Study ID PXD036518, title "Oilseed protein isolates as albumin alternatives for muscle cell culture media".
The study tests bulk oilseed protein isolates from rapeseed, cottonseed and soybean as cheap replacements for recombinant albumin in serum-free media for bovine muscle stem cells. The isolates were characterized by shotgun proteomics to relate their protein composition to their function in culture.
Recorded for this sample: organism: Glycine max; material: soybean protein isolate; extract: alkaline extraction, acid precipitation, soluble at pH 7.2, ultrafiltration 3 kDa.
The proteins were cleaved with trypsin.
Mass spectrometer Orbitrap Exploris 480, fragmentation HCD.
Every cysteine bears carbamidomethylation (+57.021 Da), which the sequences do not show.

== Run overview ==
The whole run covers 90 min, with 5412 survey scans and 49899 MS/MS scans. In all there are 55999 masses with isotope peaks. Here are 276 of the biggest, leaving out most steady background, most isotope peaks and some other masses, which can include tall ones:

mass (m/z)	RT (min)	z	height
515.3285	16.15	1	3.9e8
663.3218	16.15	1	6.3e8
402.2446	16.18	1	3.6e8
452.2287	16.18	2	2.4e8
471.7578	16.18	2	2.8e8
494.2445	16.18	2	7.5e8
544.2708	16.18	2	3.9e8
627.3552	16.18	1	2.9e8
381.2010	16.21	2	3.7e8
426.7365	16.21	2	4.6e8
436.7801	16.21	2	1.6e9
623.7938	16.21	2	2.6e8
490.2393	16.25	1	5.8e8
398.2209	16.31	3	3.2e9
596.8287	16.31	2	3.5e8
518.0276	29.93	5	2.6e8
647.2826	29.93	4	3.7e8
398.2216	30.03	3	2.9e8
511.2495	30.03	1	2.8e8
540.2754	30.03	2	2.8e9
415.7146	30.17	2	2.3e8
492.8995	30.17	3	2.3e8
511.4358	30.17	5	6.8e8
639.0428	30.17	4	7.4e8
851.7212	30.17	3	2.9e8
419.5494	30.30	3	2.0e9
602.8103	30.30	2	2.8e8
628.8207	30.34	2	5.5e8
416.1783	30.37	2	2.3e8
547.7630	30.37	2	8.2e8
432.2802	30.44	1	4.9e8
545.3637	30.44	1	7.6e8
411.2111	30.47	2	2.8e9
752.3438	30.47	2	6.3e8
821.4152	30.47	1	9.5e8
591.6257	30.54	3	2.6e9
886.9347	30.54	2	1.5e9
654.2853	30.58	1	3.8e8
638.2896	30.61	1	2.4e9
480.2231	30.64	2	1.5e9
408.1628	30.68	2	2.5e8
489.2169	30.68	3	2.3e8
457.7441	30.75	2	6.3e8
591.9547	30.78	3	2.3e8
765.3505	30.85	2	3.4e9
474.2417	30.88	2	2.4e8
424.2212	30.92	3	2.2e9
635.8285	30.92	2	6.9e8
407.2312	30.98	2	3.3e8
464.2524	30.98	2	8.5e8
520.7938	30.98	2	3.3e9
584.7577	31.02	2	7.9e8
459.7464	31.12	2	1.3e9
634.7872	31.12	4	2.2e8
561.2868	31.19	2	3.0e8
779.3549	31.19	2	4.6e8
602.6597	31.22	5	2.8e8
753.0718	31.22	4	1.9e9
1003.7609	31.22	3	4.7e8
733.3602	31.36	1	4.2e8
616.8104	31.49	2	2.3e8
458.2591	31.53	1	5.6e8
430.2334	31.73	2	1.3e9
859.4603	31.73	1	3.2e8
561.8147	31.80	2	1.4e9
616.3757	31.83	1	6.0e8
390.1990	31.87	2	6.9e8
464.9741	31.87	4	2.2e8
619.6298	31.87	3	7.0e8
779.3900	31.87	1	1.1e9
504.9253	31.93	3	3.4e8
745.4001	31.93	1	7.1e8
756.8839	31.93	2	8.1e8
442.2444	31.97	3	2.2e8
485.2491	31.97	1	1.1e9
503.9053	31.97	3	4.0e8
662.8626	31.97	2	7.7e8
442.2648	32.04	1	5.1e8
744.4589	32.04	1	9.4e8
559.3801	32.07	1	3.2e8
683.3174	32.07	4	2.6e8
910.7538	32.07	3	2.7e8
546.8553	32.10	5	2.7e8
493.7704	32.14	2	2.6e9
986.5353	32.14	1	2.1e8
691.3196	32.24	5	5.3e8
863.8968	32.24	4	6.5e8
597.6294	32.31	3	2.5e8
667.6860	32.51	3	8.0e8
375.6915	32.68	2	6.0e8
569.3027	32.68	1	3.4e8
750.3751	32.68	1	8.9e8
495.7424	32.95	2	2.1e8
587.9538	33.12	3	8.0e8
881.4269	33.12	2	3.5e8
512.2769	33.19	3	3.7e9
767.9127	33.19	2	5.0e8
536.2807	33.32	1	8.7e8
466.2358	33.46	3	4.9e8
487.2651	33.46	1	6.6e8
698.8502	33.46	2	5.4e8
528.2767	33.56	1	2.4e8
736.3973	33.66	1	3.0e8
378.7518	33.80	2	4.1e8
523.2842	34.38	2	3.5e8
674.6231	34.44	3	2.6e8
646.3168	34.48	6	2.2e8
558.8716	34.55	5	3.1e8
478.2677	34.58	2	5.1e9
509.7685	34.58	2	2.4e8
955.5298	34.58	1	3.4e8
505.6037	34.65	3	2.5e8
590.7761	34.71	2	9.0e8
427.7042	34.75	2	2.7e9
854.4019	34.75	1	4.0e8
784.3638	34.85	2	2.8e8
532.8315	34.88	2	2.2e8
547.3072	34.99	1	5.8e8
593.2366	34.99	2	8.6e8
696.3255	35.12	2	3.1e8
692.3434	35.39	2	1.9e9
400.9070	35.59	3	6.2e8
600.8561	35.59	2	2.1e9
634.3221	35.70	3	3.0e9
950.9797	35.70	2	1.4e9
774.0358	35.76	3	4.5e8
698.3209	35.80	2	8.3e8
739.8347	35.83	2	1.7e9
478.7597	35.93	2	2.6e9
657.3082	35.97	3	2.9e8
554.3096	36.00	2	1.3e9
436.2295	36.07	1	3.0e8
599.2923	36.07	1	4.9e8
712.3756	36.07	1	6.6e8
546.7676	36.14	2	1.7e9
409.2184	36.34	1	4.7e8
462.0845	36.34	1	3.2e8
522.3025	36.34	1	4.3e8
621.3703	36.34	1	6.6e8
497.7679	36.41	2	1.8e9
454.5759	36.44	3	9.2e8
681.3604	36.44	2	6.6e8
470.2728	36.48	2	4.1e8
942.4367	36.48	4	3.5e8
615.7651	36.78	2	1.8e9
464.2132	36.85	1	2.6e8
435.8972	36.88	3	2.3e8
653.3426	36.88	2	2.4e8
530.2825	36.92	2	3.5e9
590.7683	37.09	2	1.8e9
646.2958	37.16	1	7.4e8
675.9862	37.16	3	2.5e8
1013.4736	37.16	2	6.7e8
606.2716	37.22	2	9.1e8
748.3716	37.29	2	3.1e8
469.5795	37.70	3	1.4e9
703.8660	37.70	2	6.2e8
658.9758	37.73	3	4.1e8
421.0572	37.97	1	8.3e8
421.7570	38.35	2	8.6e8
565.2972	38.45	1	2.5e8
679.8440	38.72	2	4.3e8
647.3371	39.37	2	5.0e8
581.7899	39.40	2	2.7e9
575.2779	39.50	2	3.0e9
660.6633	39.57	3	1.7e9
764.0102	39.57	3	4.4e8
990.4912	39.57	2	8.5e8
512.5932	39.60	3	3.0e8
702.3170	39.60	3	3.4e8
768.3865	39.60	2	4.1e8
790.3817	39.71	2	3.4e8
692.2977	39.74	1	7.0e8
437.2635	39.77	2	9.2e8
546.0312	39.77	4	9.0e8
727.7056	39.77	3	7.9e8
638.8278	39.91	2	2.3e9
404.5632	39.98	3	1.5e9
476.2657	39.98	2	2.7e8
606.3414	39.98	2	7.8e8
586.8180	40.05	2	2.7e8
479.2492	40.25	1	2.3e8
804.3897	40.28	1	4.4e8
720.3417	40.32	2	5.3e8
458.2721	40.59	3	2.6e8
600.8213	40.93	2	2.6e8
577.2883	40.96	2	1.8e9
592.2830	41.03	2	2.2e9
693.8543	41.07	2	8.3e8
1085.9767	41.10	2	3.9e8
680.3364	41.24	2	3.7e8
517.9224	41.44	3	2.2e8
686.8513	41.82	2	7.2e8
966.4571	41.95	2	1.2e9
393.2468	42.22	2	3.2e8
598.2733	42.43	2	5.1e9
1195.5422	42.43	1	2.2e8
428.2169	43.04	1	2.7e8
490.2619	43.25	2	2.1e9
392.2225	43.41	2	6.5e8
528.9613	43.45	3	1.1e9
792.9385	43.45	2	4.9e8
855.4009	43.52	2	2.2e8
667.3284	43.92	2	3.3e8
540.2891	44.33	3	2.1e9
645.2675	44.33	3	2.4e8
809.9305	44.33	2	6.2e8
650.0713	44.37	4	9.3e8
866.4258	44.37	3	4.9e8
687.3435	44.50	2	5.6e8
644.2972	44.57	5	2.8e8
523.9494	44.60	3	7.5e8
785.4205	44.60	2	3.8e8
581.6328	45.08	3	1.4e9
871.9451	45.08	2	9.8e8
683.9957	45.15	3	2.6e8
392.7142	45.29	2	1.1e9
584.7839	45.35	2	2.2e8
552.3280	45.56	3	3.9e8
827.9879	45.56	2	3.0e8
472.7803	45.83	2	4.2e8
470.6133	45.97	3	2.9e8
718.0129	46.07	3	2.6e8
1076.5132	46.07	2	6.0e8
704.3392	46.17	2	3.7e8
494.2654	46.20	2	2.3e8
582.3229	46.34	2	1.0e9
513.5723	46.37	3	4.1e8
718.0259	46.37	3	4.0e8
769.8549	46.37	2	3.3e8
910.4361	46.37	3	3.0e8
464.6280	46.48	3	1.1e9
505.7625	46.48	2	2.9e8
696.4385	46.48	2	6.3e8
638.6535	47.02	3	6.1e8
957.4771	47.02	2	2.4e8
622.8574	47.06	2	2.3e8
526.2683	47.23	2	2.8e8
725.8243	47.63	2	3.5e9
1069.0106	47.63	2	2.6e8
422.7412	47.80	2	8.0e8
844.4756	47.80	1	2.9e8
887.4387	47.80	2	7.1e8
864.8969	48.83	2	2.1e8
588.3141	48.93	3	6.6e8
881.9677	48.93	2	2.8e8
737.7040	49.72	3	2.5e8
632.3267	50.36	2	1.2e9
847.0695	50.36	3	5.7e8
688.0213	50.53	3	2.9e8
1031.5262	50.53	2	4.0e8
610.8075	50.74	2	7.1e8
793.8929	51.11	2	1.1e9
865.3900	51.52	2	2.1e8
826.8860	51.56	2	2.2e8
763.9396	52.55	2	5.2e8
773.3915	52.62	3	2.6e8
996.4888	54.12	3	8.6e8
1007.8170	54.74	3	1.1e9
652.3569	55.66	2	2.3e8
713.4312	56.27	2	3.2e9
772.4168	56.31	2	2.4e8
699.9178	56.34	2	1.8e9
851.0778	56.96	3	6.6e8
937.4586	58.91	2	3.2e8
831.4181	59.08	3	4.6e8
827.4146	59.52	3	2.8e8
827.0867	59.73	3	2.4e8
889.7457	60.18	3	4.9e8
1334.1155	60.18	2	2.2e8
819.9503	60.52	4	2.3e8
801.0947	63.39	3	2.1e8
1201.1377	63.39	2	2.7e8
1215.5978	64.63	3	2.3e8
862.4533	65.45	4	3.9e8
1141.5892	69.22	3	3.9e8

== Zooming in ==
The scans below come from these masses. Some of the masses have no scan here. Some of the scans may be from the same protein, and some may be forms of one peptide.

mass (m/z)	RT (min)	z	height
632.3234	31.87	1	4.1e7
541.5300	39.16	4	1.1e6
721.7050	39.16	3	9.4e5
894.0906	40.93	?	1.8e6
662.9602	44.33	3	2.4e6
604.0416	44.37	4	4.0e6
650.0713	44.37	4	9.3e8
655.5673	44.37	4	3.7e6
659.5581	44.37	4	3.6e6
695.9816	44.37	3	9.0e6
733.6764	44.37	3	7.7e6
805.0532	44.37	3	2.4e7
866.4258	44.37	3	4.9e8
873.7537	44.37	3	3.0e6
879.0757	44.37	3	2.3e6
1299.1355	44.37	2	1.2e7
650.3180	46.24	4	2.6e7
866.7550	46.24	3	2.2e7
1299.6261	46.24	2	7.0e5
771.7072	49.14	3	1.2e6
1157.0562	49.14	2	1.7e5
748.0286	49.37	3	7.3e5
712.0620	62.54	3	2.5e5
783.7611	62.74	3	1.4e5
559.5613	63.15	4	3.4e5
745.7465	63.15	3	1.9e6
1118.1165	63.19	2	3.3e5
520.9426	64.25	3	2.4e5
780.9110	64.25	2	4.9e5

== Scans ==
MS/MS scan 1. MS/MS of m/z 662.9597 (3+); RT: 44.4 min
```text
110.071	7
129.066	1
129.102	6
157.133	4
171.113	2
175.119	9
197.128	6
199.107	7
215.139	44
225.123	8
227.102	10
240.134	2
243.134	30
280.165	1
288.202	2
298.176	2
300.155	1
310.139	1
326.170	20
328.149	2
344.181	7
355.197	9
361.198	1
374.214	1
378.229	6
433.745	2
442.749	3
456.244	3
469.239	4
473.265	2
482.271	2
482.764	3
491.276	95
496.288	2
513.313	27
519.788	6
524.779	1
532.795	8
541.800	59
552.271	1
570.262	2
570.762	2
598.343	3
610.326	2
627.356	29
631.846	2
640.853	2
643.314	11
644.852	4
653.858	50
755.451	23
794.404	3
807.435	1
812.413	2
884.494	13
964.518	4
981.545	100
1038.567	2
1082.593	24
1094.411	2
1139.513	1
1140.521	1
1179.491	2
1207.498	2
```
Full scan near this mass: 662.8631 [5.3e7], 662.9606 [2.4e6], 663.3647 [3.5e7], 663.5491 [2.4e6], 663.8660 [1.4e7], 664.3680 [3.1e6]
Matched peaks:
y6: 643.31
y1: 175.12
immonium H: 110.07
b10: 1207.50
b9: 1094.41
y3: 374.21
Best hit: NNDDRDSYNLHPGDAQR 0.40; alternatively other 0.60

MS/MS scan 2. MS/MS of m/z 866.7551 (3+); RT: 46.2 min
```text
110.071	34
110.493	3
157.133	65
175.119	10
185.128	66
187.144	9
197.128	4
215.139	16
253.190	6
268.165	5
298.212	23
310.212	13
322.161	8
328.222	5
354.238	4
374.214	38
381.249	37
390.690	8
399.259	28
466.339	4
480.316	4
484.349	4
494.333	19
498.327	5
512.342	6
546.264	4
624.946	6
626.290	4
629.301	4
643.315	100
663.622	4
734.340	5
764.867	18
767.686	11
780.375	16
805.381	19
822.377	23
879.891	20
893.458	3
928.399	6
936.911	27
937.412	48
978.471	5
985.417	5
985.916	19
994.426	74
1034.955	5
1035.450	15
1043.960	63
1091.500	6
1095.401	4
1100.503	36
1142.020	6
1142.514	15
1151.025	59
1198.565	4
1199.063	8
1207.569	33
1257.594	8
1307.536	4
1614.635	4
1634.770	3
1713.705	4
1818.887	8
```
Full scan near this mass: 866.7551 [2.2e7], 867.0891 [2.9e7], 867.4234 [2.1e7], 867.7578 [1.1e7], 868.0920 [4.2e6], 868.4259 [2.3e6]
Matched peaks:
y6: 643.32
y17²⁺: 994.43
b2: 185.13
a2: 157.13
y18²⁺: 1043.96
y20²⁺: 1151.03
y16²⁺ isotope: 937.41
y3: 374.21
b4-H2O: 381.25
y19²⁺: 1100.50
immonium H: 110.07
y21²⁺: 1207.57
b4: 399.26
y16²⁺: 936.91
b3: 298.21
y14²⁺: 822.38
y15²⁺: 879.89
b5-H2O: 494.33
y17-NH3²⁺: 985.92
y21³⁺: 805.38
y13²⁺: 764.87
int LT: 215.14
y7: 780.38
y18-NH3²⁺: 1035.45
y20-NH3²⁺: 1142.51
int ILT-H2O: 310.21
y20³⁺: 767.69
y1: 175.12
int LT-CO: 187.14
y21-NH3²⁺: 1199.06
y6²⁺: 322.16
y7²⁺: 390.69
b16: 1818.89
y11: 1257.59
b5: 512.34
y20-H2O²⁺: 1142.02
y16-NH3²⁺: 928.40
y19-H2O²⁺: 1091.50
b17²⁺: 978.47
y17-H2O²⁺: 985.42
y18-H2O²⁺: 1034.96
int ILT: 328.22
y11²⁺: 629.30
y21-H2O²⁺: 1198.57
int LT-H2O: 197.13
y6-NH3: 626.29
y5: 546.26
a5: 484.35
y8: 893.46
Best hit: AILTLVN(+0.98)NDDRDSYNLHPGDAQR 0.65; alternatively AILTLVNN(+0.98)DDRDSYNLHPGDAQR 0.35

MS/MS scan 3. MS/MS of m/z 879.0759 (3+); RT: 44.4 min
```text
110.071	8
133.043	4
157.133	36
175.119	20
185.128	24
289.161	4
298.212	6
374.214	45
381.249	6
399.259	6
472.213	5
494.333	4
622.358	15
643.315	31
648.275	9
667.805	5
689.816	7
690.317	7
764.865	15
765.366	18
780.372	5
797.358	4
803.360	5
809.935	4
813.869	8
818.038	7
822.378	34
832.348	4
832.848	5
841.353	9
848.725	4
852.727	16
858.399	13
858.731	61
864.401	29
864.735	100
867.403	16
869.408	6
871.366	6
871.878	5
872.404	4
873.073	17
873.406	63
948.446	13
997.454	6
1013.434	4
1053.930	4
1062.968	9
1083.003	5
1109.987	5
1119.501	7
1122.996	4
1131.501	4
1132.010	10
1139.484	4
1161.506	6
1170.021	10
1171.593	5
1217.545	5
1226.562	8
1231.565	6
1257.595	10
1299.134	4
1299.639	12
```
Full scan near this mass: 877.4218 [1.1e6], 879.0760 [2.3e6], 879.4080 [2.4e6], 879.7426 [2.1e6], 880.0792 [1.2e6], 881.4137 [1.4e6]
Matched peaks:
parent-NH3³⁺: 873.41
y3: 374.21
a2: 157.13
y14²⁺: 822.38
y6: 643.32
b2: 185.13
y1: 175.12
y13²⁺ isotope: 765.37
parent-H2O³⁺: 873.07
y13²⁺: 764.87
b20²⁺ isotope: 1132.01
y11: 1257.60
y14-NH3²⁺: 813.87
immonium H: 110.07
b12²⁺ isotope: 690.32
b12²⁺: 689.82
b4-H2O: 381.25
b4: 399.26
b3: 298.21
y21-NH3²⁺: 1217.55
y19-H2O²⁺: 1109.99
y7: 780.37
y4-NH3: 472.21
b15²⁺: 871.88
b20-NH3²⁺: 1123.00
b20²⁺: 1131.50
y18-NH3²⁺: 1053.93
b5-H2O: 494.33
Best hit: AILTLVNNDDRDSYNLHPGDAQR with a calcium ion in place of two protons (+37.947 Da) (unlocalised) 0.90

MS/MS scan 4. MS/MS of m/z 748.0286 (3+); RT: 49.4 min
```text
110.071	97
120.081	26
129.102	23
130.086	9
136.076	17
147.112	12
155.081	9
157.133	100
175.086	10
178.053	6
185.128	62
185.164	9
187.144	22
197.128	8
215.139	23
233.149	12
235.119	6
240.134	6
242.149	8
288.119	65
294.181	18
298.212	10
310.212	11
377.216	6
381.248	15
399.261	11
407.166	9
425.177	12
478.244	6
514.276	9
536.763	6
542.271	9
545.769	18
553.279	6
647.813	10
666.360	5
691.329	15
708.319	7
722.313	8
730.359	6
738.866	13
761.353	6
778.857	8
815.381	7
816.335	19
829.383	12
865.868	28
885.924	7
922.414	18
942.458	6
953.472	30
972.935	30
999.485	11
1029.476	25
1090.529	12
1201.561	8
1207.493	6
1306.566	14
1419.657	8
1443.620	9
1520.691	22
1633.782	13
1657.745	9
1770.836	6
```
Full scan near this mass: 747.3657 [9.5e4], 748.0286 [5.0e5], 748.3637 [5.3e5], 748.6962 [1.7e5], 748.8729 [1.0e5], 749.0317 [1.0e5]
Compared with scan 3, the neutral mass is about 393.14 Da lighter. Shared peaks include that scan's b2, b3 and b4.
Matched peaks:
a2: 157.13
immonium H: 110.07
y3: 288.12
b2: 185.13
y17²⁺: 972.94
y15²⁺: 865.87
y18²⁺: 1029.48
int LT: 215.14
int LT-CO: 187.14
y14²⁺: 816.34
y16²⁺: 922.41
immonium Y: 136.08
b4-H2O: 381.25
y4: 425.18
b4: 399.26
b3: 298.21
int PG: 155.08
y4-H2O: 407.17
int LT-H2O: 197.13
int HP: 235.12
Best hit: AILTLVNNDDRDSYNLHPGD 0.90

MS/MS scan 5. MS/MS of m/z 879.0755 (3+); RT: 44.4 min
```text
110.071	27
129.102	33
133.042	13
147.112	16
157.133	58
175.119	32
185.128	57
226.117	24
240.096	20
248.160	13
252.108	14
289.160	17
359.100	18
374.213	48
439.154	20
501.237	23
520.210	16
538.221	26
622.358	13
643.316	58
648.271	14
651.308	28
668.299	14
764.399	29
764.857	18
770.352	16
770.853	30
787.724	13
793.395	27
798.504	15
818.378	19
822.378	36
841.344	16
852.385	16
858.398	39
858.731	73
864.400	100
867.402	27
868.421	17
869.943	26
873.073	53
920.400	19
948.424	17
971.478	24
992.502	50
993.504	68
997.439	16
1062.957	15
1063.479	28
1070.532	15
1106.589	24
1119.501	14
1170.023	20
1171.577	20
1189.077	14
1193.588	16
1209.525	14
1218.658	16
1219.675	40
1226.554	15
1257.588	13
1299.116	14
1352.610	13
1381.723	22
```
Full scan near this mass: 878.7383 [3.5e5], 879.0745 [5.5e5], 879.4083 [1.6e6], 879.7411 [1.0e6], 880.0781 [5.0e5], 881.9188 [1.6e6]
Matched peaks:
a2: 157.13
y6: 643.32
b2: 185.13
parent-H2O³⁺: 873.07
y3: 374.21
y14²⁺: 822.38
y1: 175.12
immonium H: 110.07
y13²⁺: 764.86
y11: 1257.59
Best hit: AILTLVNNDDRDSYNLHPGDAQR plus a calcium ion in place of two protons (+37.947 Da), site not determined 0.40; alternatively other 0.60

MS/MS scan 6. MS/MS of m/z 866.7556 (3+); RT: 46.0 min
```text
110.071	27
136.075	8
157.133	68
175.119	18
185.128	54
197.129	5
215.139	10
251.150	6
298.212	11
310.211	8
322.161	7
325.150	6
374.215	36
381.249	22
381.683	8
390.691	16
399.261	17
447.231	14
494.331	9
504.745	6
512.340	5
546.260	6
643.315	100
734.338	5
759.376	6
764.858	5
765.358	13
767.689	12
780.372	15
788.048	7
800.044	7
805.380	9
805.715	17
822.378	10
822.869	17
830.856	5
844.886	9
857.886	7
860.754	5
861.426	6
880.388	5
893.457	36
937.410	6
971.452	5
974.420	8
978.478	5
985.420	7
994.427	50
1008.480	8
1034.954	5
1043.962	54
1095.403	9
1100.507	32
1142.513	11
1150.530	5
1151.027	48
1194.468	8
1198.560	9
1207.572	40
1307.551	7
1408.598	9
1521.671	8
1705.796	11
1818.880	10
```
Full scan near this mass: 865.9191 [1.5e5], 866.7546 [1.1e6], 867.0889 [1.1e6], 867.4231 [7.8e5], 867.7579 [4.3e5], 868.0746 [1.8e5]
Relative to scan 3, the neutral mass is about 36.96 Da lighter. The peaks in common include that scan's b2, b3, b4, y1, y3, y6 and y7.
Matched peaks:
y6: 643.32
a2: 157.13
b2: 185.13
y18²⁺: 1043.96
y17²⁺: 994.43
y20²⁺: 1151.03
y21²⁺: 1207.57
y3: 374.22
y8: 893.46
y19²⁺: 1100.51
immonium H: 110.07
b4-H2O: 381.25
y1: 175.12
b4: 399.26
y14²⁺: 822.87
y21³⁺ isotope: 805.72
y7²⁺: 390.69
y7: 780.37
y8²⁺: 447.23
y13²⁺: 765.36
y20³⁺: 767.69
y20-NH3²⁺: 1142.51
b15: 1705.80
b3: 298.21
int LT: 215.14
b16: 1818.88
b15-NH3²⁺: 844.89
y21-H2O²⁺: 1198.56
b5-H2O: 494.33
y21³⁺: 805.38
immonium Y: 136.08
y9: 1008.48
y7-H2O²⁺: 381.68
y6²⁺: 322.16
y17-H2O²⁺: 985.42
int LH: 251.15
y16²⁺: 937.41
y9²⁺: 504.75
y5: 546.26
b5: 512.34
y18-H2O²⁺: 1034.95
parent-H2O³⁺: 860.75
b17²⁺: 978.48
y15²⁺: 880.39
int LT-H2O: 197.13
Best hit: AILTLVNNDDRDSYN(+0.98)LHPGDAQR 0.99

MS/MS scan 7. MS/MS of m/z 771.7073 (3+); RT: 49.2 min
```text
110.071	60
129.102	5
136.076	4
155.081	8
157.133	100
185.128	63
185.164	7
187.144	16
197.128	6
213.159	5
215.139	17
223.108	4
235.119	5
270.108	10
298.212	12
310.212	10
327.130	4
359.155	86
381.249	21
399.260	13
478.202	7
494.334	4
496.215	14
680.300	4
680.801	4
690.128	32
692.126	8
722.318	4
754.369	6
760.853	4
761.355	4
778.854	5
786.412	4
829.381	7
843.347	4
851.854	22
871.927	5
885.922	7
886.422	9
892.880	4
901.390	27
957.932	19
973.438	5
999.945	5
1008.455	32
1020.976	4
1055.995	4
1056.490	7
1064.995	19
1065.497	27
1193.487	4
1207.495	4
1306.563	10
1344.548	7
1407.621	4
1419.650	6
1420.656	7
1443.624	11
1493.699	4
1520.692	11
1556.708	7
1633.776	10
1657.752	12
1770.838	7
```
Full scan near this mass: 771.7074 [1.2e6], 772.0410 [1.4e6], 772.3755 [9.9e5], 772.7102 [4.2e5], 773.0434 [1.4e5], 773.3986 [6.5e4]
Against scan 4, the neutral mass is about 71.04 Da heavier. Shared peaks include that scan's b2, b3 and b4. Shifted by that mass, divided by the ion's charge: that scan's y3 to 359.16 (y4 here), y4 to 496.22 (y5 here), y14²⁺ to 851.85 (y15²⁺ here), y15²⁺ to 901.39 (y16²⁺ here), y16²⁺ to 957.93 (y17²⁺ here).
Matched peaks:
a2: 157.13
y4: 359.16
b2: 185.13
immonium H: 110.07
y18²⁺: 1008.46
y16²⁺: 901.39
y19²⁺ isotope: 1065.50
y15²⁺: 851.85
b4-H2O: 381.25
y17²⁺: 957.93
y19²⁺: 1065.00
int LT: 215.14
int LT-CO: 187.14
y5: 496.22
b4: 399.26
b3: 298.21
int PGD: 270.11
int PG: 155.08
y5-H2O: 478.20
y19-NH3²⁺: 1056.49
int LV-CO: 185.16
int LT-H2O: 197.13
y18-NH3²⁺: 999.95
int LV: 213.16
y9: 973.44
int HP: 235.12
b5-H2O: 494.33
y15-NH3²⁺: 843.35
y12²⁺ isotope: 680.80
immonium Y: 136.08
y19-H2O²⁺: 1056.00
y12²⁺: 680.30
y16-NH3²⁺: 892.88
Best hit: AILTLVNNDDRDSYNLHPGDA 0.99

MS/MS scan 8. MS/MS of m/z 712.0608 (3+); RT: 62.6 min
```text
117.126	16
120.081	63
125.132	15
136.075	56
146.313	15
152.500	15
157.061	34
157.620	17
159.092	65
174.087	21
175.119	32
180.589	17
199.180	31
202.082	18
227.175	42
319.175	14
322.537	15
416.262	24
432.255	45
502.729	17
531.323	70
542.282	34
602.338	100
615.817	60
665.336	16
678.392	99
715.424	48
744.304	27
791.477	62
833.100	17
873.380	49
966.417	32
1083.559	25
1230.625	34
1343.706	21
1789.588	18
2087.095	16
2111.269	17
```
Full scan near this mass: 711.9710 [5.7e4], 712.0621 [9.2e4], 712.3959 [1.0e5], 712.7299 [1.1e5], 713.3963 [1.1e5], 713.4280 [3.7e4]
Matched peaks:
y6: 678.39
y5: 531.32
immonium F: 120.08
y7: 791.48
b11²⁺: 615.82
y4: 432.26
b2: 227.18
b10²⁺: 542.28
b11: 1230.63
y1: 175.12
a2: 199.18
b10: 1083.56
b12: 1343.71
y3: 319.18
Best hit: ILLPHHADADFLLFVLSGR 0.99

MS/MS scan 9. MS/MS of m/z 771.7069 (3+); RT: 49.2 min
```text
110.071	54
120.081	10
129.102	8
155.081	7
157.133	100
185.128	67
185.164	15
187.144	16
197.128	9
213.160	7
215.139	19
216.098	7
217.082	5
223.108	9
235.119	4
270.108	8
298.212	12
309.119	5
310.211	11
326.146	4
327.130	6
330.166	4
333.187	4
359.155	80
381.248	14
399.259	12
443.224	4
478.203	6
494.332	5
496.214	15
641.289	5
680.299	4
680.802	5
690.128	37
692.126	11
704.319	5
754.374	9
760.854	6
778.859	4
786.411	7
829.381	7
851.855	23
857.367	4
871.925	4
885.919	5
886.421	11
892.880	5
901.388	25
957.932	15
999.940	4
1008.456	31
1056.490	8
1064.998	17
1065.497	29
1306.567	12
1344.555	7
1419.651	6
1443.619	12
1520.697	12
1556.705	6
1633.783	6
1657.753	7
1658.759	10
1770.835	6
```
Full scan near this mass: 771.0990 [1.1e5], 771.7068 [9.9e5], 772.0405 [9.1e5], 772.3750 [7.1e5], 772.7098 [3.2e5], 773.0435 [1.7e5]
Same precursor as scan 7 and at about the same time. The peaks in common include scan 7's y4, y5, y12²⁺, y15²⁺, y16²⁺, y17²⁺, y18²⁺ and y19²⁺.
Matched peaks:
a2: 157.13
y4: 359.16
b2: 185.13
immonium H: 110.07
y18²⁺: 1008.46
y19²⁺ isotope: 1065.50
y16²⁺: 901.39
y15²⁺: 851.86
int LT: 215.14
y19²⁺: 1065.00
int LT-CO: 187.14
int LV-CO: 185.16
y5: 496.21
y17²⁺: 957.93
b4-H2O: 381.25
b3: 298.21
b4: 399.26
int LT-H2O: 197.13
int PGD: 270.11
y19-NH3²⁺: 1056.49
int LV: 213.16
int PG: 155.08
y5-H2O: 478.20
y16-NH3²⁺: 892.88
y12²⁺ isotope: 680.80
b5-H2O: 494.33
y18-NH3²⁺: 999.94
int HP: 235.12
y12²⁺: 680.30
Best hit: AILTLVNNDDRDSYNLHPGDA 0.90

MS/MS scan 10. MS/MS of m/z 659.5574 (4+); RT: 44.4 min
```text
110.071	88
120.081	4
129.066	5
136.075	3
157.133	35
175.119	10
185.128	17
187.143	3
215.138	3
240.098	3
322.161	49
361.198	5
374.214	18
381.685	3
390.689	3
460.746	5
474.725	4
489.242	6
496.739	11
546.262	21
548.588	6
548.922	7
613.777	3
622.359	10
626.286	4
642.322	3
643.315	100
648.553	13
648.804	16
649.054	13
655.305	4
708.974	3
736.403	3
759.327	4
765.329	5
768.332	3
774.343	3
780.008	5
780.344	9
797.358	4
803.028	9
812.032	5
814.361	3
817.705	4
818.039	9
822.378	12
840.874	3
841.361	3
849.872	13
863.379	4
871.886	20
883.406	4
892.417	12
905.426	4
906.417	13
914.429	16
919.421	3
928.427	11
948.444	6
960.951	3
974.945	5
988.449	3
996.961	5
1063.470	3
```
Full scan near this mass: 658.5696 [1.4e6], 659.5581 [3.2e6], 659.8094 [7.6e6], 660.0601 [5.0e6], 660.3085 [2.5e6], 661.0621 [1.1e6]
Matched peaks:
y6: 643.32
immonium H: 110.07
y6²⁺: 322.16
a2: 157.13
y5: 546.26
b15²⁺: 871.89
y3: 374.21
b2: 185.13
y14²⁺: 822.38
b16²⁺: 928.43
y1: 175.12
y20³⁺ isotope: 780.34
y21³⁺ isotope: 818.04
y14³⁺ isotope: 548.92
y4: 489.24
y14³⁺: 548.59
b17²⁺: 996.96
y20³⁺: 780.01
b15-NH3²⁺: 863.38
parent-NH3⁴⁺: 655.31
y21³⁺: 817.71
y6-NH3: 626.29
y7-H2O²⁺: 381.69
y7²⁺: 390.69
int LT: 215.14
b16-H2O²⁺: 919.42
b17-NH3²⁺: 988.45
int LT-CO: 187.14
immonium Y: 136.08
Best hit: AILTLVNNDDRDSYNLHPGDAQR with a calcium ion in place of two protons (+37.947 Da) (unlocalised) 0.40; alternatively other 0.60

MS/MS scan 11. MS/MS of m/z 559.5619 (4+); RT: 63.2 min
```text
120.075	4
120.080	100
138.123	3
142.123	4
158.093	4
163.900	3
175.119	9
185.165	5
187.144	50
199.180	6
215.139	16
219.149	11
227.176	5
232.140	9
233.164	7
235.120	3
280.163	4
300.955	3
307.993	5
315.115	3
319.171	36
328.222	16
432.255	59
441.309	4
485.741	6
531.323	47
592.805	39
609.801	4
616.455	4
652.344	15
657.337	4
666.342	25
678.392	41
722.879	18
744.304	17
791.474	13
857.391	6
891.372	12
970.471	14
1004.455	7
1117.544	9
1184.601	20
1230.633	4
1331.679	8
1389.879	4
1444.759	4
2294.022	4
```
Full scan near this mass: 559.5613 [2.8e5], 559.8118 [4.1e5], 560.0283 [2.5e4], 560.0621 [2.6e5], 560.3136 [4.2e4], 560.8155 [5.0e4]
Against scan 8, the neutral mass is about 101.06 Da heavier. The peaks in common include that scan's y1, y3, y4, y5, y6 and y7. Moved by the same mass, divided by the ion's charge: scan 8's b10 to 1184.60 (b11 here), b10²⁺ to 592.81 (b11²⁺ here), b11 to 1331.68 (b12 here), b11²⁺ to 666.34 (b12²⁺ here), b12 to 1444.76 (b13 here).
Matched peaks:
immonium F: 120.08
y4: 432.26
a2: 187.14
y5: 531.32
y6: 678.39
b11²⁺: 592.81
y3: 319.17
b12²⁺: 666.34
b11: 1184.60
b13²⁺: 722.88
b2: 215.14
b3: 328.22
y7: 791.47
y1: 175.12
y2: 232.14
b12: 1331.68
int IL-CO: 199.18
int IL: 227.18
b13: 1444.76
y1-NH3: 158.09
b12-H2O²⁺: 657.34
b4: 441.31
int PH: 235.12
Best hit: TILLPHHADADFLLFVLSGR 0.99

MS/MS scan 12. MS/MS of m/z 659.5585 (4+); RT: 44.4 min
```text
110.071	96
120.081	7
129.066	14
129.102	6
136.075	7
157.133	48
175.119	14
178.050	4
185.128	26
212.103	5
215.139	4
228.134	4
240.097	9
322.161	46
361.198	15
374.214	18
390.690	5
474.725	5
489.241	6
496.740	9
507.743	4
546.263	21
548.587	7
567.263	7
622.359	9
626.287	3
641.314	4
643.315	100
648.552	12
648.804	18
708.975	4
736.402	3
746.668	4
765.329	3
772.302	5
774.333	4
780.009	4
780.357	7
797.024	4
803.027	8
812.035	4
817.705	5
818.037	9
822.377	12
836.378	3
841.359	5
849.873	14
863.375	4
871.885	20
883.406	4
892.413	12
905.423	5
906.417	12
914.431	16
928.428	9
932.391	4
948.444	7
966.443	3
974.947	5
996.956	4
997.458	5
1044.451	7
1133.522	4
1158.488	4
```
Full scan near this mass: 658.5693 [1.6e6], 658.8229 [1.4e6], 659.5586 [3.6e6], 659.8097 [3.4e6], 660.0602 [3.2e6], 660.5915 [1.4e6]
Matched peaks:
y6: 643.32
immonium H: 110.07
a2: 157.13
y6²⁺: 322.16
b2: 185.13
y5: 546.26
b15²⁺: 871.89
y3: 374.21
y1: 175.12
y14²⁺: 822.38
b16²⁺: 928.43
y21³⁺ isotope: 818.04
immonium Y: 136.08
y14³⁺: 548.59
y4: 489.24
b17²⁺ isotope: 997.46
y21³⁺: 817.71
y7²⁺: 390.69
int NL: 228.13
b15-NH3²⁺: 863.38
int LT: 215.14
y20³⁺: 780.01
b17²⁺: 996.96
y6-NH3: 626.29
Best hit: AILTLVNNDDRDSYNLHPGDAQR plus a calcium ion in place of two protons (+37.947 Da), site not determined 0.40; alternatively other 0.60

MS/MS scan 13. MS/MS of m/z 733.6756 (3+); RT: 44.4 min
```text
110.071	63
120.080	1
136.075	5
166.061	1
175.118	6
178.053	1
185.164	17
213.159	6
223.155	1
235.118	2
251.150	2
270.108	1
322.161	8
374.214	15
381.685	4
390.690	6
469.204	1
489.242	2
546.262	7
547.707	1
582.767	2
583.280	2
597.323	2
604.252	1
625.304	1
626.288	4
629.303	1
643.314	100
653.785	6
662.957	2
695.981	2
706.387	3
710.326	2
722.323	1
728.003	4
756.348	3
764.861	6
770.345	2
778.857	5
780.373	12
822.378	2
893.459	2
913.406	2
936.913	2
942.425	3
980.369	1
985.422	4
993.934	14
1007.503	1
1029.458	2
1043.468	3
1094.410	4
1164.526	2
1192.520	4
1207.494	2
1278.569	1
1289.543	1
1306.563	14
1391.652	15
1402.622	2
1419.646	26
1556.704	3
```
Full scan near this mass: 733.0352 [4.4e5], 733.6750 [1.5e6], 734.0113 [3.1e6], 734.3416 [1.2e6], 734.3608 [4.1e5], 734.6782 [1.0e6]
Against scan 6, the neutral mass is about 399.24 Da lighter. The peaks in common include scan 6's y1, y3, y5, y6, y6²⁺, y7, y7²⁺ and y8. Shifted by that mass, divided by the ion's charge: that scan's b15 to 1306.56 (b11 here), b16 to 1419.65 (b12 here), b17²⁺ to 778.86 (b13²⁺ here).
Matched peaks:
y6: 643.31
immonium H: 110.07
b12: 1419.65
a2: 185.16
a12: 1391.65
y3: 374.21
y17²⁺: 993.93
b11: 1306.56
y7: 780.37
y6²⁺: 322.16
y5: 546.26
y1: 175.12
b11²⁺: 653.79
b2: 213.16
y7²⁺: 390.69
y13²⁺: 764.86
immonium Y: 136.08
b13²⁺: 778.86
b10: 1192.52
y17-NH3²⁺: 985.42
parent-NH3³⁺: 728.00
y6-NH3: 626.29
y7-H2O²⁺: 381.69
y18²⁺: 1043.47
y13-NH3²⁺: 756.35
b8: 942.43
b13: 1556.70
y16²⁺: 936.91
y14²⁺: 822.38
b9: 1029.46
y18³⁺: 695.98
b16²⁺: 913.41
b12²⁺: 710.33
y8: 893.46
b12-NH3: 1402.62
b13-NH3²⁺: 770.35
int HP: 235.12
int LH: 251.15
a10: 1164.53
y17³⁺: 662.96
y4: 489.24
int LH-CO: 223.16
int PGD: 270.11
y9: 1007.50
int PGDAQ: 469.20
a11: 1278.57
y6-H2O: 625.30
y11²⁺: 629.30
b11-NH3: 1289.54
Best hit: LVNNDDRDSYNLHPGDAQR 0.99

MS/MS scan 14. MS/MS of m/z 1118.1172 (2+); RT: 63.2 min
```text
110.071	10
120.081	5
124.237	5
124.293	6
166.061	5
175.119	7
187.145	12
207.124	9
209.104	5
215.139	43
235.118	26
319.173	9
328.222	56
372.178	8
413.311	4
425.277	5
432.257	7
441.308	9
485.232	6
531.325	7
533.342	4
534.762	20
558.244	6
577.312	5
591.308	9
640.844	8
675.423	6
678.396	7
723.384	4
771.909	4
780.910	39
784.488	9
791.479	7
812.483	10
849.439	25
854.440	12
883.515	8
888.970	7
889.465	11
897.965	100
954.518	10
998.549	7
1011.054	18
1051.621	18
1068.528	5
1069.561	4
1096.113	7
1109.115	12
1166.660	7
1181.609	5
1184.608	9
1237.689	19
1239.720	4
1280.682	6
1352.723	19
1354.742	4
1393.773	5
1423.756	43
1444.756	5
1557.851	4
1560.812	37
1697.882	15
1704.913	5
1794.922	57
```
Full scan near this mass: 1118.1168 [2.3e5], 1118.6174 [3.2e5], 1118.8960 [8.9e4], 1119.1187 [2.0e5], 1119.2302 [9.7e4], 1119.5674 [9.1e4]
The same neutral mass as scan 11, at another charge and at about the same time. Recurring here: that scan's b11, b13, y1, y3, y4, y5, y6 and y7.
Matched peaks:
y16²⁺: 897.97
y16: 1794.92
b3: 328.22
y13: 1423.76
b2: 215.14
y14²⁺: 780.91
y14: 1560.81
int PH: 235.12
y15²⁺: 849.44
y12: 1352.72
y11: 1237.69
y9: 1051.62
y18²⁺: 1011.05
y15: 1697.88
a2: 187.15
parent-H2O²⁺: 1109.12
y16-NH3²⁺: 889.47
b7: 812.48
y17²⁺: 954.52
immonium H: 110.07
y3: 319.17
b11: 1184.61
b4: 441.31
int PH-CO: 207.12
a7: 784.49
b8: 883.52
int PHH: 372.18
y16-H2O²⁺: 888.97
y6: 678.40
y4: 432.26
y7: 791.48
b9: 998.55
y5: 531.33
y10: 1166.66
y1: 175.12
int PHHAD: 558.24
b6: 675.42
b13: 1444.76
immonium F: 120.08
b15: 1704.91
int HA: 209.10
b14: 1557.85
y14-H2O²⁺: 771.91
a4: 413.31
b10: 1069.56
Best hit: TILLPHHADADFLLFVLSGR 0.99

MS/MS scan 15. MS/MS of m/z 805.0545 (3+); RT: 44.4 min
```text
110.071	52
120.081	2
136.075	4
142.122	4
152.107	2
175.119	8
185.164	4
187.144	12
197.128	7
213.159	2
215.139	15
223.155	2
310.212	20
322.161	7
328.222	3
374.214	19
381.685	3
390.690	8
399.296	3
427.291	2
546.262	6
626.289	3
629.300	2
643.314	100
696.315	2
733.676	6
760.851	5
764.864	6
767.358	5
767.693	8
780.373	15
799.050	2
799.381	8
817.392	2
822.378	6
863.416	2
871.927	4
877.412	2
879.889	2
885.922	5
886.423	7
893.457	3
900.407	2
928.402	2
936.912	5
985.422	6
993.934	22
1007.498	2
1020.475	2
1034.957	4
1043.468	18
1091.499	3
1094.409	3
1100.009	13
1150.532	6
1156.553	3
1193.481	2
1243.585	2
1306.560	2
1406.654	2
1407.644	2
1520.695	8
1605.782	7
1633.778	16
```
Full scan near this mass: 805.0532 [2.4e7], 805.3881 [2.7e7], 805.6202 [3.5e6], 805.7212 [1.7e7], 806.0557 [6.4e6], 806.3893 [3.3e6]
Relative to scan 13, the neutral mass is about 214.14 Da heavier. The two peak together, so the shorter may have broken off the longer in the ion source. Recurring here: that scan's y8, y9, y11²⁺, y13²⁺, y14²⁺, y16²⁺, y17²⁺ and y18²⁺. Moved by the same mass: scan 13's b2 to 427.29 (b4 here), b8 to 1156.55 (b10 here), b9 to 1243.59 (b11 here), b10 to 1406.65 (b12 here), b11 to 1520.70 (b13 here).
Matched peaks:
y6: 643.31
immonium H: 110.07
y17²⁺: 993.93
b3-H2O: 310.21
y3: 374.21
y18²⁺: 1043.47
b14: 1633.78
y7: 780.37
b2: 215.14
y19²⁺: 1100.01
a2: 187.14
y20³⁺ isotope: 767.69
parent-NH3³⁺: 799.38
y7²⁺: 390.69
b13: 1520.70
y1: 175.12
a14: 1605.78
b2-H2O: 197.13
y6²⁺: 322.16
b15²⁺ isotope: 886.42
y19³⁺: 733.68
y13²⁺: 764.86
y5: 546.26
y17-NH3²⁺: 985.42
y14²⁺: 822.38
y20²⁺: 1150.53
b13²⁺: 760.85
b15²⁺: 885.92
y20³⁺: 767.36
y16²⁺: 936.91
int LV-CO: 185.16
y18-NH3²⁺: 1034.96
immonium Y: 136.08
y6-NH3: 626.29
b3: 328.22
y7-H2O²⁺: 381.69
y8: 893.46
y19-NH3²⁺: 1091.50
b10: 1156.55
a4: 399.30
b18²⁺: 1020.48
b12: 1406.65
b4: 427.29
int LV: 213.16
y15²⁺: 879.89
y11²⁺: 629.30
b14²⁺: 817.39
y9: 1007.50
parent-H2O³⁺: 799.05
b11: 1243.59
b15-NH3²⁺: 877.41
y16-NH3²⁺: 928.40
Best hit: LTLVNNDDRDSYNLHPGDAQR 0.99

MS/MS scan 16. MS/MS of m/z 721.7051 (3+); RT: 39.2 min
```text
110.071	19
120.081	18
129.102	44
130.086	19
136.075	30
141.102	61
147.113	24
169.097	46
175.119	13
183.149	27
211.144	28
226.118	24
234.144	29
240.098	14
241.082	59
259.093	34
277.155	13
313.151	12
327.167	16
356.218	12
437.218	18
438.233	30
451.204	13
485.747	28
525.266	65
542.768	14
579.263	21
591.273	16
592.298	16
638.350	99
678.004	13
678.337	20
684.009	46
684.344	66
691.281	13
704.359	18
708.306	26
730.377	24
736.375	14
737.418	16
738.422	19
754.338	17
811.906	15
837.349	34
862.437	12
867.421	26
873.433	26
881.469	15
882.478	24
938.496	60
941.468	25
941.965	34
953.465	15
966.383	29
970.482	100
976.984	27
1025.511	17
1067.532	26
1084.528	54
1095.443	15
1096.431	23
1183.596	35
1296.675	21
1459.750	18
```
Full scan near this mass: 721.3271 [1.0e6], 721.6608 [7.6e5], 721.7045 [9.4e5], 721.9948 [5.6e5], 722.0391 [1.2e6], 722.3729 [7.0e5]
Matched peaks:
y8: 970.48
y18³⁺ isotope: 684.34
y9: 1084.53
y18³⁺: 684.01
y1-H2O: 129.10
y10: 1183.60
y16²⁺ isotope: 941.97
immonium Y: 136.08
y8²⁺: 485.75
b2: 211.14
a2: 183.15
y17²⁺: 976.98
b8: 867.42
y7: 873.43
y16²⁺: 941.47
int PAG: 226.12
y12²⁺: 730.38
y1: 147.11
y11: 1296.68
immonium H: 110.07
y1-NH3: 130.09
y7²⁺: 437.22
b7: 704.36
y12: 1459.75
y18²⁺: 1025.51
int PAGTTY: 591.27
int PAGT: 327.17
y10²⁺: 592.30
y13²⁺: 811.91
y8-NH3: 953.47
y9²⁺: 542.77
y6: 736.38
y14²⁺: 862.44
Best hit: IPAGTTYYLVNPHD(-18.01)HQNLK 0.85; alternatively other 0.15

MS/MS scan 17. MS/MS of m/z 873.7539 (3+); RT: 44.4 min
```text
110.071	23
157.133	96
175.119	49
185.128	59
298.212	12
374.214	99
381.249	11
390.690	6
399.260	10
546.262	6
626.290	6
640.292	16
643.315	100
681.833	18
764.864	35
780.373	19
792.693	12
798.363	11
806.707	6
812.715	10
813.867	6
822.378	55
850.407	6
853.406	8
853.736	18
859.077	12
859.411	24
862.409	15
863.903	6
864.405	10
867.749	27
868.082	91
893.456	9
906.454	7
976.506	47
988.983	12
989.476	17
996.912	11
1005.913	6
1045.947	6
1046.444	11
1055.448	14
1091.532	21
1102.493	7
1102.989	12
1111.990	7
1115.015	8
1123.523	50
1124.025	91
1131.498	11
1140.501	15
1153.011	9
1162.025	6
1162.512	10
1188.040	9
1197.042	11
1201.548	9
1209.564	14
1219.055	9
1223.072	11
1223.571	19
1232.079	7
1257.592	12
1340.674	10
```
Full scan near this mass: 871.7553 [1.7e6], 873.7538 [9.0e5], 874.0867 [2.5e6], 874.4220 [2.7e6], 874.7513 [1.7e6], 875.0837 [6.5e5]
Relative to scan 3, the neutral mass is about 15.97 Da lighter. Shared peaks include scan 3's b4, y1, y3, y6, y7, y11, y13²⁺ and y14²⁺. Moved by the same mass, divided by the ion's charge: scan 3's b12²⁺ to 681.83, b15²⁺ to 863.90, b20²⁺ to 1123.52.
Matched peaks:
y6: 643.32
y3: 374.21
a2: 157.13
b20²⁺ isotope: 1124.03
parent-NH3³⁺: 868.08
b2: 185.13
y14²⁺: 822.38
b20²⁺: 1123.52
y1: 175.12
b9: 976.51
y13²⁺: 764.86
parent-H2O³⁺: 867.75
immonium H: 110.07
b10: 1091.53
b22²⁺ isotope: 1223.57
y7: 780.37
b12²⁺: 681.83
y21-NH3²⁺: 1209.56
b3: 298.21
y19-NH3²⁺ isotope: 1102.99
y11: 1257.59
b22²⁺: 1223.07
y18-NH3²⁺ isotope: 1046.44
b14-NH3²⁺: 798.36
b4-H2O: 381.25
b4: 399.26
b15²⁺ isotope: 864.41
y20-NH3²⁺: 1153.01
y8: 893.46
b20-NH3²⁺: 1115.02
y19-NH3²⁺: 1102.49
y18-NH3²⁺: 1045.95
b15²⁺: 863.90
y7²⁺: 390.69
y6-NH3: 626.29
y5: 546.26
y14-NH3²⁺: 813.87
Best hit: AILTLVNNDDRDSYNLHPGDAQR and a sodium ion in place of a proton (+21.982 Da), position not fixed by the fragments 0.90

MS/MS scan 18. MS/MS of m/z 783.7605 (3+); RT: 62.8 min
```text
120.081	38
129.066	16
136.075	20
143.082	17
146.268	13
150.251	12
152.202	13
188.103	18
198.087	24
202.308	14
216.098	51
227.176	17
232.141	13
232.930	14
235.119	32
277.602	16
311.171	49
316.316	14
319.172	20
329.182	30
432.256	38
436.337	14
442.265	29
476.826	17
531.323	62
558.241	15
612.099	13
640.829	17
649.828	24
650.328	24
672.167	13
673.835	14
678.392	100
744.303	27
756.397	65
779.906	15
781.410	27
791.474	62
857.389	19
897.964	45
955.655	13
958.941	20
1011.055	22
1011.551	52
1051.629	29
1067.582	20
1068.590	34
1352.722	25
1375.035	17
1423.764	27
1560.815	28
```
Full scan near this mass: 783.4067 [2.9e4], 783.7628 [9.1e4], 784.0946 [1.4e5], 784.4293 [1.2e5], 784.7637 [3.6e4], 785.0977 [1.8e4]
Relative to scan 14, this peptide measures about 114.04 Da heavier. Recurring here: scan 14's y6, y7, y9, y12, y13, y14, y16²⁺ and y18²⁺. Moved by the same mass: scan 14's b2 to 329.18 (b3 here), b3 to 442.27 (b4 here).
Matched peaks:
y6: 678.39
y7: 791.47
y5: 531.32
y18²⁺ isotope: 1011.55
b2: 216.10
b3-H2O: 311.17
y16²⁺: 897.96
y4: 432.26
immonium F: 120.08
int PH: 235.12
b3: 329.18
b4: 442.27
y9: 1051.63
y14: 1560.82
y13: 1423.76
y12: 1352.72
b12²⁺ isotope: 650.33
b2-H2O: 198.09
b12²⁺: 649.83
y18²⁺: 1011.06
y3: 319.17
y19²⁺: 1067.58
a2: 188.10
int IL: 227.18
b12-H2O²⁺: 640.83
int PHHAD: 558.24
b14²⁺: 779.91
y2: 232.14
Best hit: NTILLPHHADADFLLFVLSGR 0.99

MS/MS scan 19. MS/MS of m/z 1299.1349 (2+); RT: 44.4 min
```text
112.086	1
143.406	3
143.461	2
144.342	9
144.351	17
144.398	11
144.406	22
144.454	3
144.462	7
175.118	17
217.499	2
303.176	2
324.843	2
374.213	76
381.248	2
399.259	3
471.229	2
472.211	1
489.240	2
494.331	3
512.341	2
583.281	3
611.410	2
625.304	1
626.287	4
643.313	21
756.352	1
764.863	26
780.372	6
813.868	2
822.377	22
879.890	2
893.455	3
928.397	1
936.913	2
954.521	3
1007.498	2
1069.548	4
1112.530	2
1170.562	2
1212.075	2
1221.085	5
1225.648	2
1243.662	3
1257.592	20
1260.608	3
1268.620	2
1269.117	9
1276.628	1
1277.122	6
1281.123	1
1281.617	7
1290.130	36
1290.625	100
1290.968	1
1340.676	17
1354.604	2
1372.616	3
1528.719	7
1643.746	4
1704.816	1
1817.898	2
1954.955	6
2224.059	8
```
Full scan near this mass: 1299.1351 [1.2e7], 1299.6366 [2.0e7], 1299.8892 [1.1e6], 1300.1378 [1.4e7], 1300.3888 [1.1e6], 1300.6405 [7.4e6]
Compared with scan 6, this peptide measures about 0.99 Da lighter. Recurring here: scan 6's b4, b5, y1, y3, y6, y7 and y8. Shifted by that mass, divided by the ion's charge: that scan's b15 to 1704.82, b16 to 1817.90, y9 to 1007.50, y13²⁺ to 764.86, y14²⁺ to 822.38.
Matched peaks:
parent-NH3²⁺: 1290.63
y3: 374.21
parent-H2O²⁺: 1290.13
y13²⁺: 764.86
y14²⁺: 822.38
y6: 643.31
y11: 1257.59
y1: 175.12
b12: 1340.68
b20: 2224.06
y13: 1528.72
b17: 1954.96
y7: 780.37
y6-NH3: 626.29
y14: 1643.75
b10: 1069.55
b9: 954.52
y8: 893.46
b5-H2O: 494.33
y12: 1372.62
b4: 399.26
b4-H2O: 381.25
b6: 611.41
y2: 303.18
b16: 1817.90
y4: 489.24
b22²⁺: 1212.08
y16²⁺: 936.91
b11: 1225.65
b20²⁺: 1112.53
b5: 512.34
y9: 1007.50
y15²⁺: 879.89
y14-NH3²⁺: 813.87
y4-H2O: 471.23
y10: 1170.56
y12-H2O: 1354.60
y16-NH3²⁺: 928.40
immonium R-NH3: 112.09
b15: 1704.82
y4-NH3: 472.21
y6-H2O: 625.30
y13-NH3²⁺: 756.35
Best hit: AILTLVNNDDRDSYNLHPGDAQR 0.99

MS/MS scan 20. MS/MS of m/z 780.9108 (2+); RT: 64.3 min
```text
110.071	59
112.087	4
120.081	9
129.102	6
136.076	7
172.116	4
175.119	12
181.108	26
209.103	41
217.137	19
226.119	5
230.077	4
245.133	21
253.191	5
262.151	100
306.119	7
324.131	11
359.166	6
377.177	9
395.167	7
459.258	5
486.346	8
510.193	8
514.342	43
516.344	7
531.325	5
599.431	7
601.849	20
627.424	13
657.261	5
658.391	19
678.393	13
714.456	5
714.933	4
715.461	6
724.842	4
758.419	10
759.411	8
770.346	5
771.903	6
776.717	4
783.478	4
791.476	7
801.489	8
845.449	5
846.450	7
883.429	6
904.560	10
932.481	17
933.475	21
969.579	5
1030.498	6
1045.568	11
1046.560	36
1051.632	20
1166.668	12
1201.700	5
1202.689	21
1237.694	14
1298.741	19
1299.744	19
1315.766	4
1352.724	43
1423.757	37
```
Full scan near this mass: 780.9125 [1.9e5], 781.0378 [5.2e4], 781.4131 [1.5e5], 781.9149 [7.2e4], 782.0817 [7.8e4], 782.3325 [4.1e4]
Relative to scan 8, this peptide measures about 573.35 Da lighter. Recurring here: that scan's y1, y5, y6 and y7. Moved by the same mass: scan 8's b10 to 510.19 (b5 here), b11 to 657.26 (b6 here), b12 to 770.35 (b7 here).
Matched peaks:
immonium H: 110.07
y12: 1352.72
b2: 209.10
y13: 1423.76
a2: 181.11
y9: 1051.63
y11: 1237.69
y6: 678.39
y1: 175.12
b3: 324.13
y8: 904.56
immonium F: 120.08
b5: 510.19
b3-H2O: 306.12
y7: 791.48
b4: 395.17
parent-H2O²⁺: 771.90
b8: 883.43
b9: 1030.50
b7: 770.35
y5: 531.33
b6: 657.26
immonium R-NH3: 112.09
Best hit: HADADFLLFVLSGR 0.99

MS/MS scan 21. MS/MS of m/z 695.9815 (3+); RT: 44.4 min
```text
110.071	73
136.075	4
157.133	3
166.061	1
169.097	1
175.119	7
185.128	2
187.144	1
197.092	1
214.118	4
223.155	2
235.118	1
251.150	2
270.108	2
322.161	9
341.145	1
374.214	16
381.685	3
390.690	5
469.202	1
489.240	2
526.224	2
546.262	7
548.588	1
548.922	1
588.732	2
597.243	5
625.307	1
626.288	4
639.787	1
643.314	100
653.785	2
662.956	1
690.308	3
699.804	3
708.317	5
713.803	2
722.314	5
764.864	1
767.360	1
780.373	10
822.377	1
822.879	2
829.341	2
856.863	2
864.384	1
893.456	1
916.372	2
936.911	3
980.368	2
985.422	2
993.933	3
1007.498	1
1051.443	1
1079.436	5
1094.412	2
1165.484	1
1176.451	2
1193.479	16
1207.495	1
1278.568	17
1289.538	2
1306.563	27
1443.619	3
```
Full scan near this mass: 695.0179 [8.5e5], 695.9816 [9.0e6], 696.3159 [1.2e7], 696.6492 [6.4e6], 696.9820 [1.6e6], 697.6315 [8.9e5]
Relative to scan 13, this peptide measures about 113.08 Da lighter. The two peak together, so the shorter may have broken off the longer in the ion source. Recurring here: scan 13's y7²⁺, y8, y9, y13²⁺, y14²⁺, y16²⁺, y17²⁺ and y17³⁺. Moved by the same mass, divided by the ion's charge: scan 13's b8 to 829.34 (b7 here), b9 to 916.37 (b8 here), b10 to 1079.44 (b9 here), b11 to 1193.48 (b10 here), b11²⁺ to 597.24 (b10²⁺ here).
Matched peaks:
y6: 643.31
immonium H: 110.07
b11: 1306.56
a11: 1278.57
b10: 1193.48
y3: 374.21
y7: 780.37
y6²⁺: 322.16
y1: 175.12
y5: 546.26
b10²⁺: 597.24
y7²⁺: 390.69
b9: 1079.44
b12²⁺: 722.31
immonium Y: 136.08
y6-NH3: 626.29
b2: 214.12
y17²⁺: 993.93
y7-H2O²⁺: 381.69
parent-NH3³⁺: 690.31
b12: 1443.62
y16²⁺: 936.91
b7: 829.34
b8: 916.37
int LH-CO: 223.16
b15²⁺: 856.86
b12-NH3²⁺: 713.80
int LH: 251.15
b11-NH3: 1289.54
int PGD: 270.11
b10-NH3²⁺: 588.73
b11²⁺: 653.79
y4: 489.24
y14²⁺ isotope: 822.88
b10-NH3: 1176.45
y17-NH3²⁺: 985.42
int PGDA: 341.15
y8: 893.46
int HP: 235.12
y17³⁺: 662.96
a10: 1165.48
y13²⁺: 764.86
y14²⁺: 822.38
int PGDAQ: 469.20
a9: 1051.44
y6-H2O: 625.31
b2-NH3: 197.09
y9: 1007.50
Best hit: VNNDDRDSYNLHPGDAQR 0.99

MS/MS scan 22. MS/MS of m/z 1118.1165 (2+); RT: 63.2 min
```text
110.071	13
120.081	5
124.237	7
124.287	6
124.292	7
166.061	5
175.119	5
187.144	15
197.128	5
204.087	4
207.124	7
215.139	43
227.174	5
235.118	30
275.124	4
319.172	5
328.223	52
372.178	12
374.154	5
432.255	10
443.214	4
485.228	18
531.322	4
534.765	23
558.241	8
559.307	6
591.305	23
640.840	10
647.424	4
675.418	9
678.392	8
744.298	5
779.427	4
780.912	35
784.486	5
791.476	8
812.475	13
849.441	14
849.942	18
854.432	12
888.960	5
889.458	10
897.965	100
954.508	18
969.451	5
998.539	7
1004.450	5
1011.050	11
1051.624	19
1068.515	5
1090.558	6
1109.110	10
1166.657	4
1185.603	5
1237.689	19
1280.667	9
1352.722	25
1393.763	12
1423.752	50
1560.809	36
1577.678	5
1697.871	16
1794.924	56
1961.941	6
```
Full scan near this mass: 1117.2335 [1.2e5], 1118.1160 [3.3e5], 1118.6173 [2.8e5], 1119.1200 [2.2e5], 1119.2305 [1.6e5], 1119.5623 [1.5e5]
The same neutral mass as scan 11, in a different charge state and at about the same time. Recurring here: that scan's b2, b3, y1, y3, y4, y5, y6 and y7.
Matched peaks:
y16²⁺: 897.97
y16: 1794.92
b3: 328.22
y13: 1423.75
b2: 215.14
y14: 1560.81
y14²⁺: 780.91
int PH: 235.12
y12: 1352.72
y9: 1051.62
y11: 1237.69
y15²⁺ isotope: 849.94
y17²⁺: 954.51
y15: 1697.87
a2: 187.14
y15²⁺: 849.44
immonium H: 110.07
b7: 812.48
int PHH: 372.18
y18²⁺: 1011.05
y4: 432.26
y16-NH3²⁺: 889.46
parent-H2O²⁺: 1109.11
b6: 675.42
y7: 791.48
y6: 678.39
int PHHAD: 558.24
int PH-CO: 207.12
b9: 998.54
y1: 175.12
y3: 319.17
a7: 784.49
b2-H2O: 197.13
immonium F: 120.08
y16-H2O²⁺: 888.96
int IL: 227.17
y10: 1166.66
b14²⁺: 779.43
y5: 531.32
int HH: 275.12
int PHHA: 443.21
a6: 647.42
Best hit: TILLPHHADADFLLFVLSGR 0.99

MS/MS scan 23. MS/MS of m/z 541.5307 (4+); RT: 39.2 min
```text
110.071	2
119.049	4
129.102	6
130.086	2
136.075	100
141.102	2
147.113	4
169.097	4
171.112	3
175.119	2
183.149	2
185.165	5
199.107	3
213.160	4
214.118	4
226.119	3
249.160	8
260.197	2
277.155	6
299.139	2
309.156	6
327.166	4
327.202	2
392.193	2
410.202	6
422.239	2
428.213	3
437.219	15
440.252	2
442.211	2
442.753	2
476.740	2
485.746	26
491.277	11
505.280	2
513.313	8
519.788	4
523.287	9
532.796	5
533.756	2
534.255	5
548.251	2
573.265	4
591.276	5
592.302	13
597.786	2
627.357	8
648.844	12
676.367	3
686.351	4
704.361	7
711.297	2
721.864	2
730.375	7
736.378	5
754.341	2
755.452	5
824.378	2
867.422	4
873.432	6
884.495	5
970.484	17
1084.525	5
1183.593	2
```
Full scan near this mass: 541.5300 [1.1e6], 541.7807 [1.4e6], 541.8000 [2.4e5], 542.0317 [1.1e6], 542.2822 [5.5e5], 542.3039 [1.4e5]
The same neutral mass as scan 16, at another charge and at about the same time. Shared peaks include that scan's y7, y7²⁺, y8, y8²⁺, y9, y10, y10²⁺ and y12²⁺.
Matched peaks:
immonium Y: 136.08
y8²⁺: 485.75
y8: 970.48
y7²⁺: 437.22
y10²⁺: 592.30
y11²⁺: 648.84
b6-H2O: 523.29
int YL-CO: 249.16
b7: 704.36
y12²⁺: 730.38
int YL: 277.16
y7: 873.43
y1-H2O: 129.10
int LV-CO: 185.17
y6: 736.38
y9: 1084.53
int PAGTTY: 591.28
y9-NH3²⁺: 534.26
int LV: 213.16
y1: 147.11
int PAGT: 327.17
b8: 867.42
int VN: 214.12
b7-H2O: 686.35
int PA: 169.10
a7: 676.37
y7-H2O²⁺: 428.21
int PAG: 226.12
int LVN: 327.20
y8-H2O²⁺: 476.74
y1-NH3: 130.09
y2: 260.20
immonium H: 110.07
int PHD(-18.01)HQN: 711.30
b5-H2O: 422.24
y10: 1183.59
a2: 183.15
b5: 440.25
int PA-CO: 141.10
y12-NH3²⁺: 721.86
Best hit: IPAGTTYYLVNPHD(-18.01)HQNLK 0.85; alternatively other 0.15

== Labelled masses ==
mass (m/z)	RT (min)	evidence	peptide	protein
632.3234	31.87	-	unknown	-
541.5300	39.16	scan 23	IPAGTTYYLVNPHD(-18.01)HQNLK	CG-4
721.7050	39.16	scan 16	IPAGTTYYLVNPHD(-18.01)HQNLK	CG-4
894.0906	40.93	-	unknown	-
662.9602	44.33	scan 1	NNDDRDSYNLHPGDAQR (only a guess)	CG-4, if the peptide is right
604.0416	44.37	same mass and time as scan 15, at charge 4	LTLVNNDDRDSYNLHPGDAQR	CG-4
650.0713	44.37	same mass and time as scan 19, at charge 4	AILTLVNNDDRDSYNLHPGDAQR	CG-4
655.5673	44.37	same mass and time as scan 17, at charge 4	AILTLVNNDDRDSYNLHPGDAQR + a sodium ion in place of a proton (+21.982 Da) (site open)	CG-4
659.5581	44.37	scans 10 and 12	AILTLVNNDDRDSYNLHPGDAQR plus a calcium ion in place of two protons (+37.947 Da), site not determined (only a guess)	CG-4, if the peptide is right
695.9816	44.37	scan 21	VNNDDRDSYNLHPGDAQR	CG-4
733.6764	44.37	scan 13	LVNNDDRDSYNLHPGDAQR	CG-4
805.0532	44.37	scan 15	LTLVNNDDRDSYNLHPGDAQR	CG-4
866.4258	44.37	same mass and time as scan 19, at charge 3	AILTLVNNDDRDSYNLHPGDAQR	CG-4
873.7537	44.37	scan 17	AILTLVNNDDRDSYNLHPGDAQR + a sodium ion in place of a proton (+21.982 Da) (site open)	CG-4
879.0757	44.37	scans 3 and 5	AILTLVNNDDRDSYNLHPGDAQR with a calcium ion in place of two protons (+37.947 Da) (unlocalised)	CG-4
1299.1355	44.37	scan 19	AILTLVNNDDRDSYNLHPGDAQR	CG-4
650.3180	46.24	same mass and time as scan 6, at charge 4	AILTLVNNDDRDSYN(+0.98)LHPGDAQR	CG-4
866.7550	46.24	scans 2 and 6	AILTLVNNDDRDSYN(+0.98)LHPGDAQR	CG-4
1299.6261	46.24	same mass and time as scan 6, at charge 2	AILTLVNNDDRDSYN(+0.98)LHPGDAQR	CG-4
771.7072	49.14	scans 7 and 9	AILTLVNNDDRDSYNLHPGDA	CG-4
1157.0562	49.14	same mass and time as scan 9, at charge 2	AILTLVNNDDRDSYNLHPGDA	CG-4
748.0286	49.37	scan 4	AILTLVNNDDRDSYNLHPGD	CG-4
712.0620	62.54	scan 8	ILLPHHADADFLLFVLSGR	CG-4
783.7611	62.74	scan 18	NTILLPHHADADFLLFVLSGR	CG-4
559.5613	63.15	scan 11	TILLPHHADADFLLFVLSGR	CG-4
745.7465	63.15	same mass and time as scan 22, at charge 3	TILLPHHADADFLLFVLSGR	CG-4
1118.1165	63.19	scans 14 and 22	TILLPHHADADFLLFVLSGR	CG-4
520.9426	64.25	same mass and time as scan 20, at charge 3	HADADFLLFVLSGR	CG-4
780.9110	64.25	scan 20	HADADFLLFVLSGR	CG-4

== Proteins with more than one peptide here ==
- Scans 2, 3, 4, 6, 7, 8, 9, 11, 13, 14, 15, 16, 17, 18, 19, 20, 21, 22 and 23: 11 peptides of Beta-conglycinin beta subunit 2 (CG-4, F7J077). These scans cover residues 82-144 of its 439 residues. Scans 1, 5, 10 and 12 may belong here too.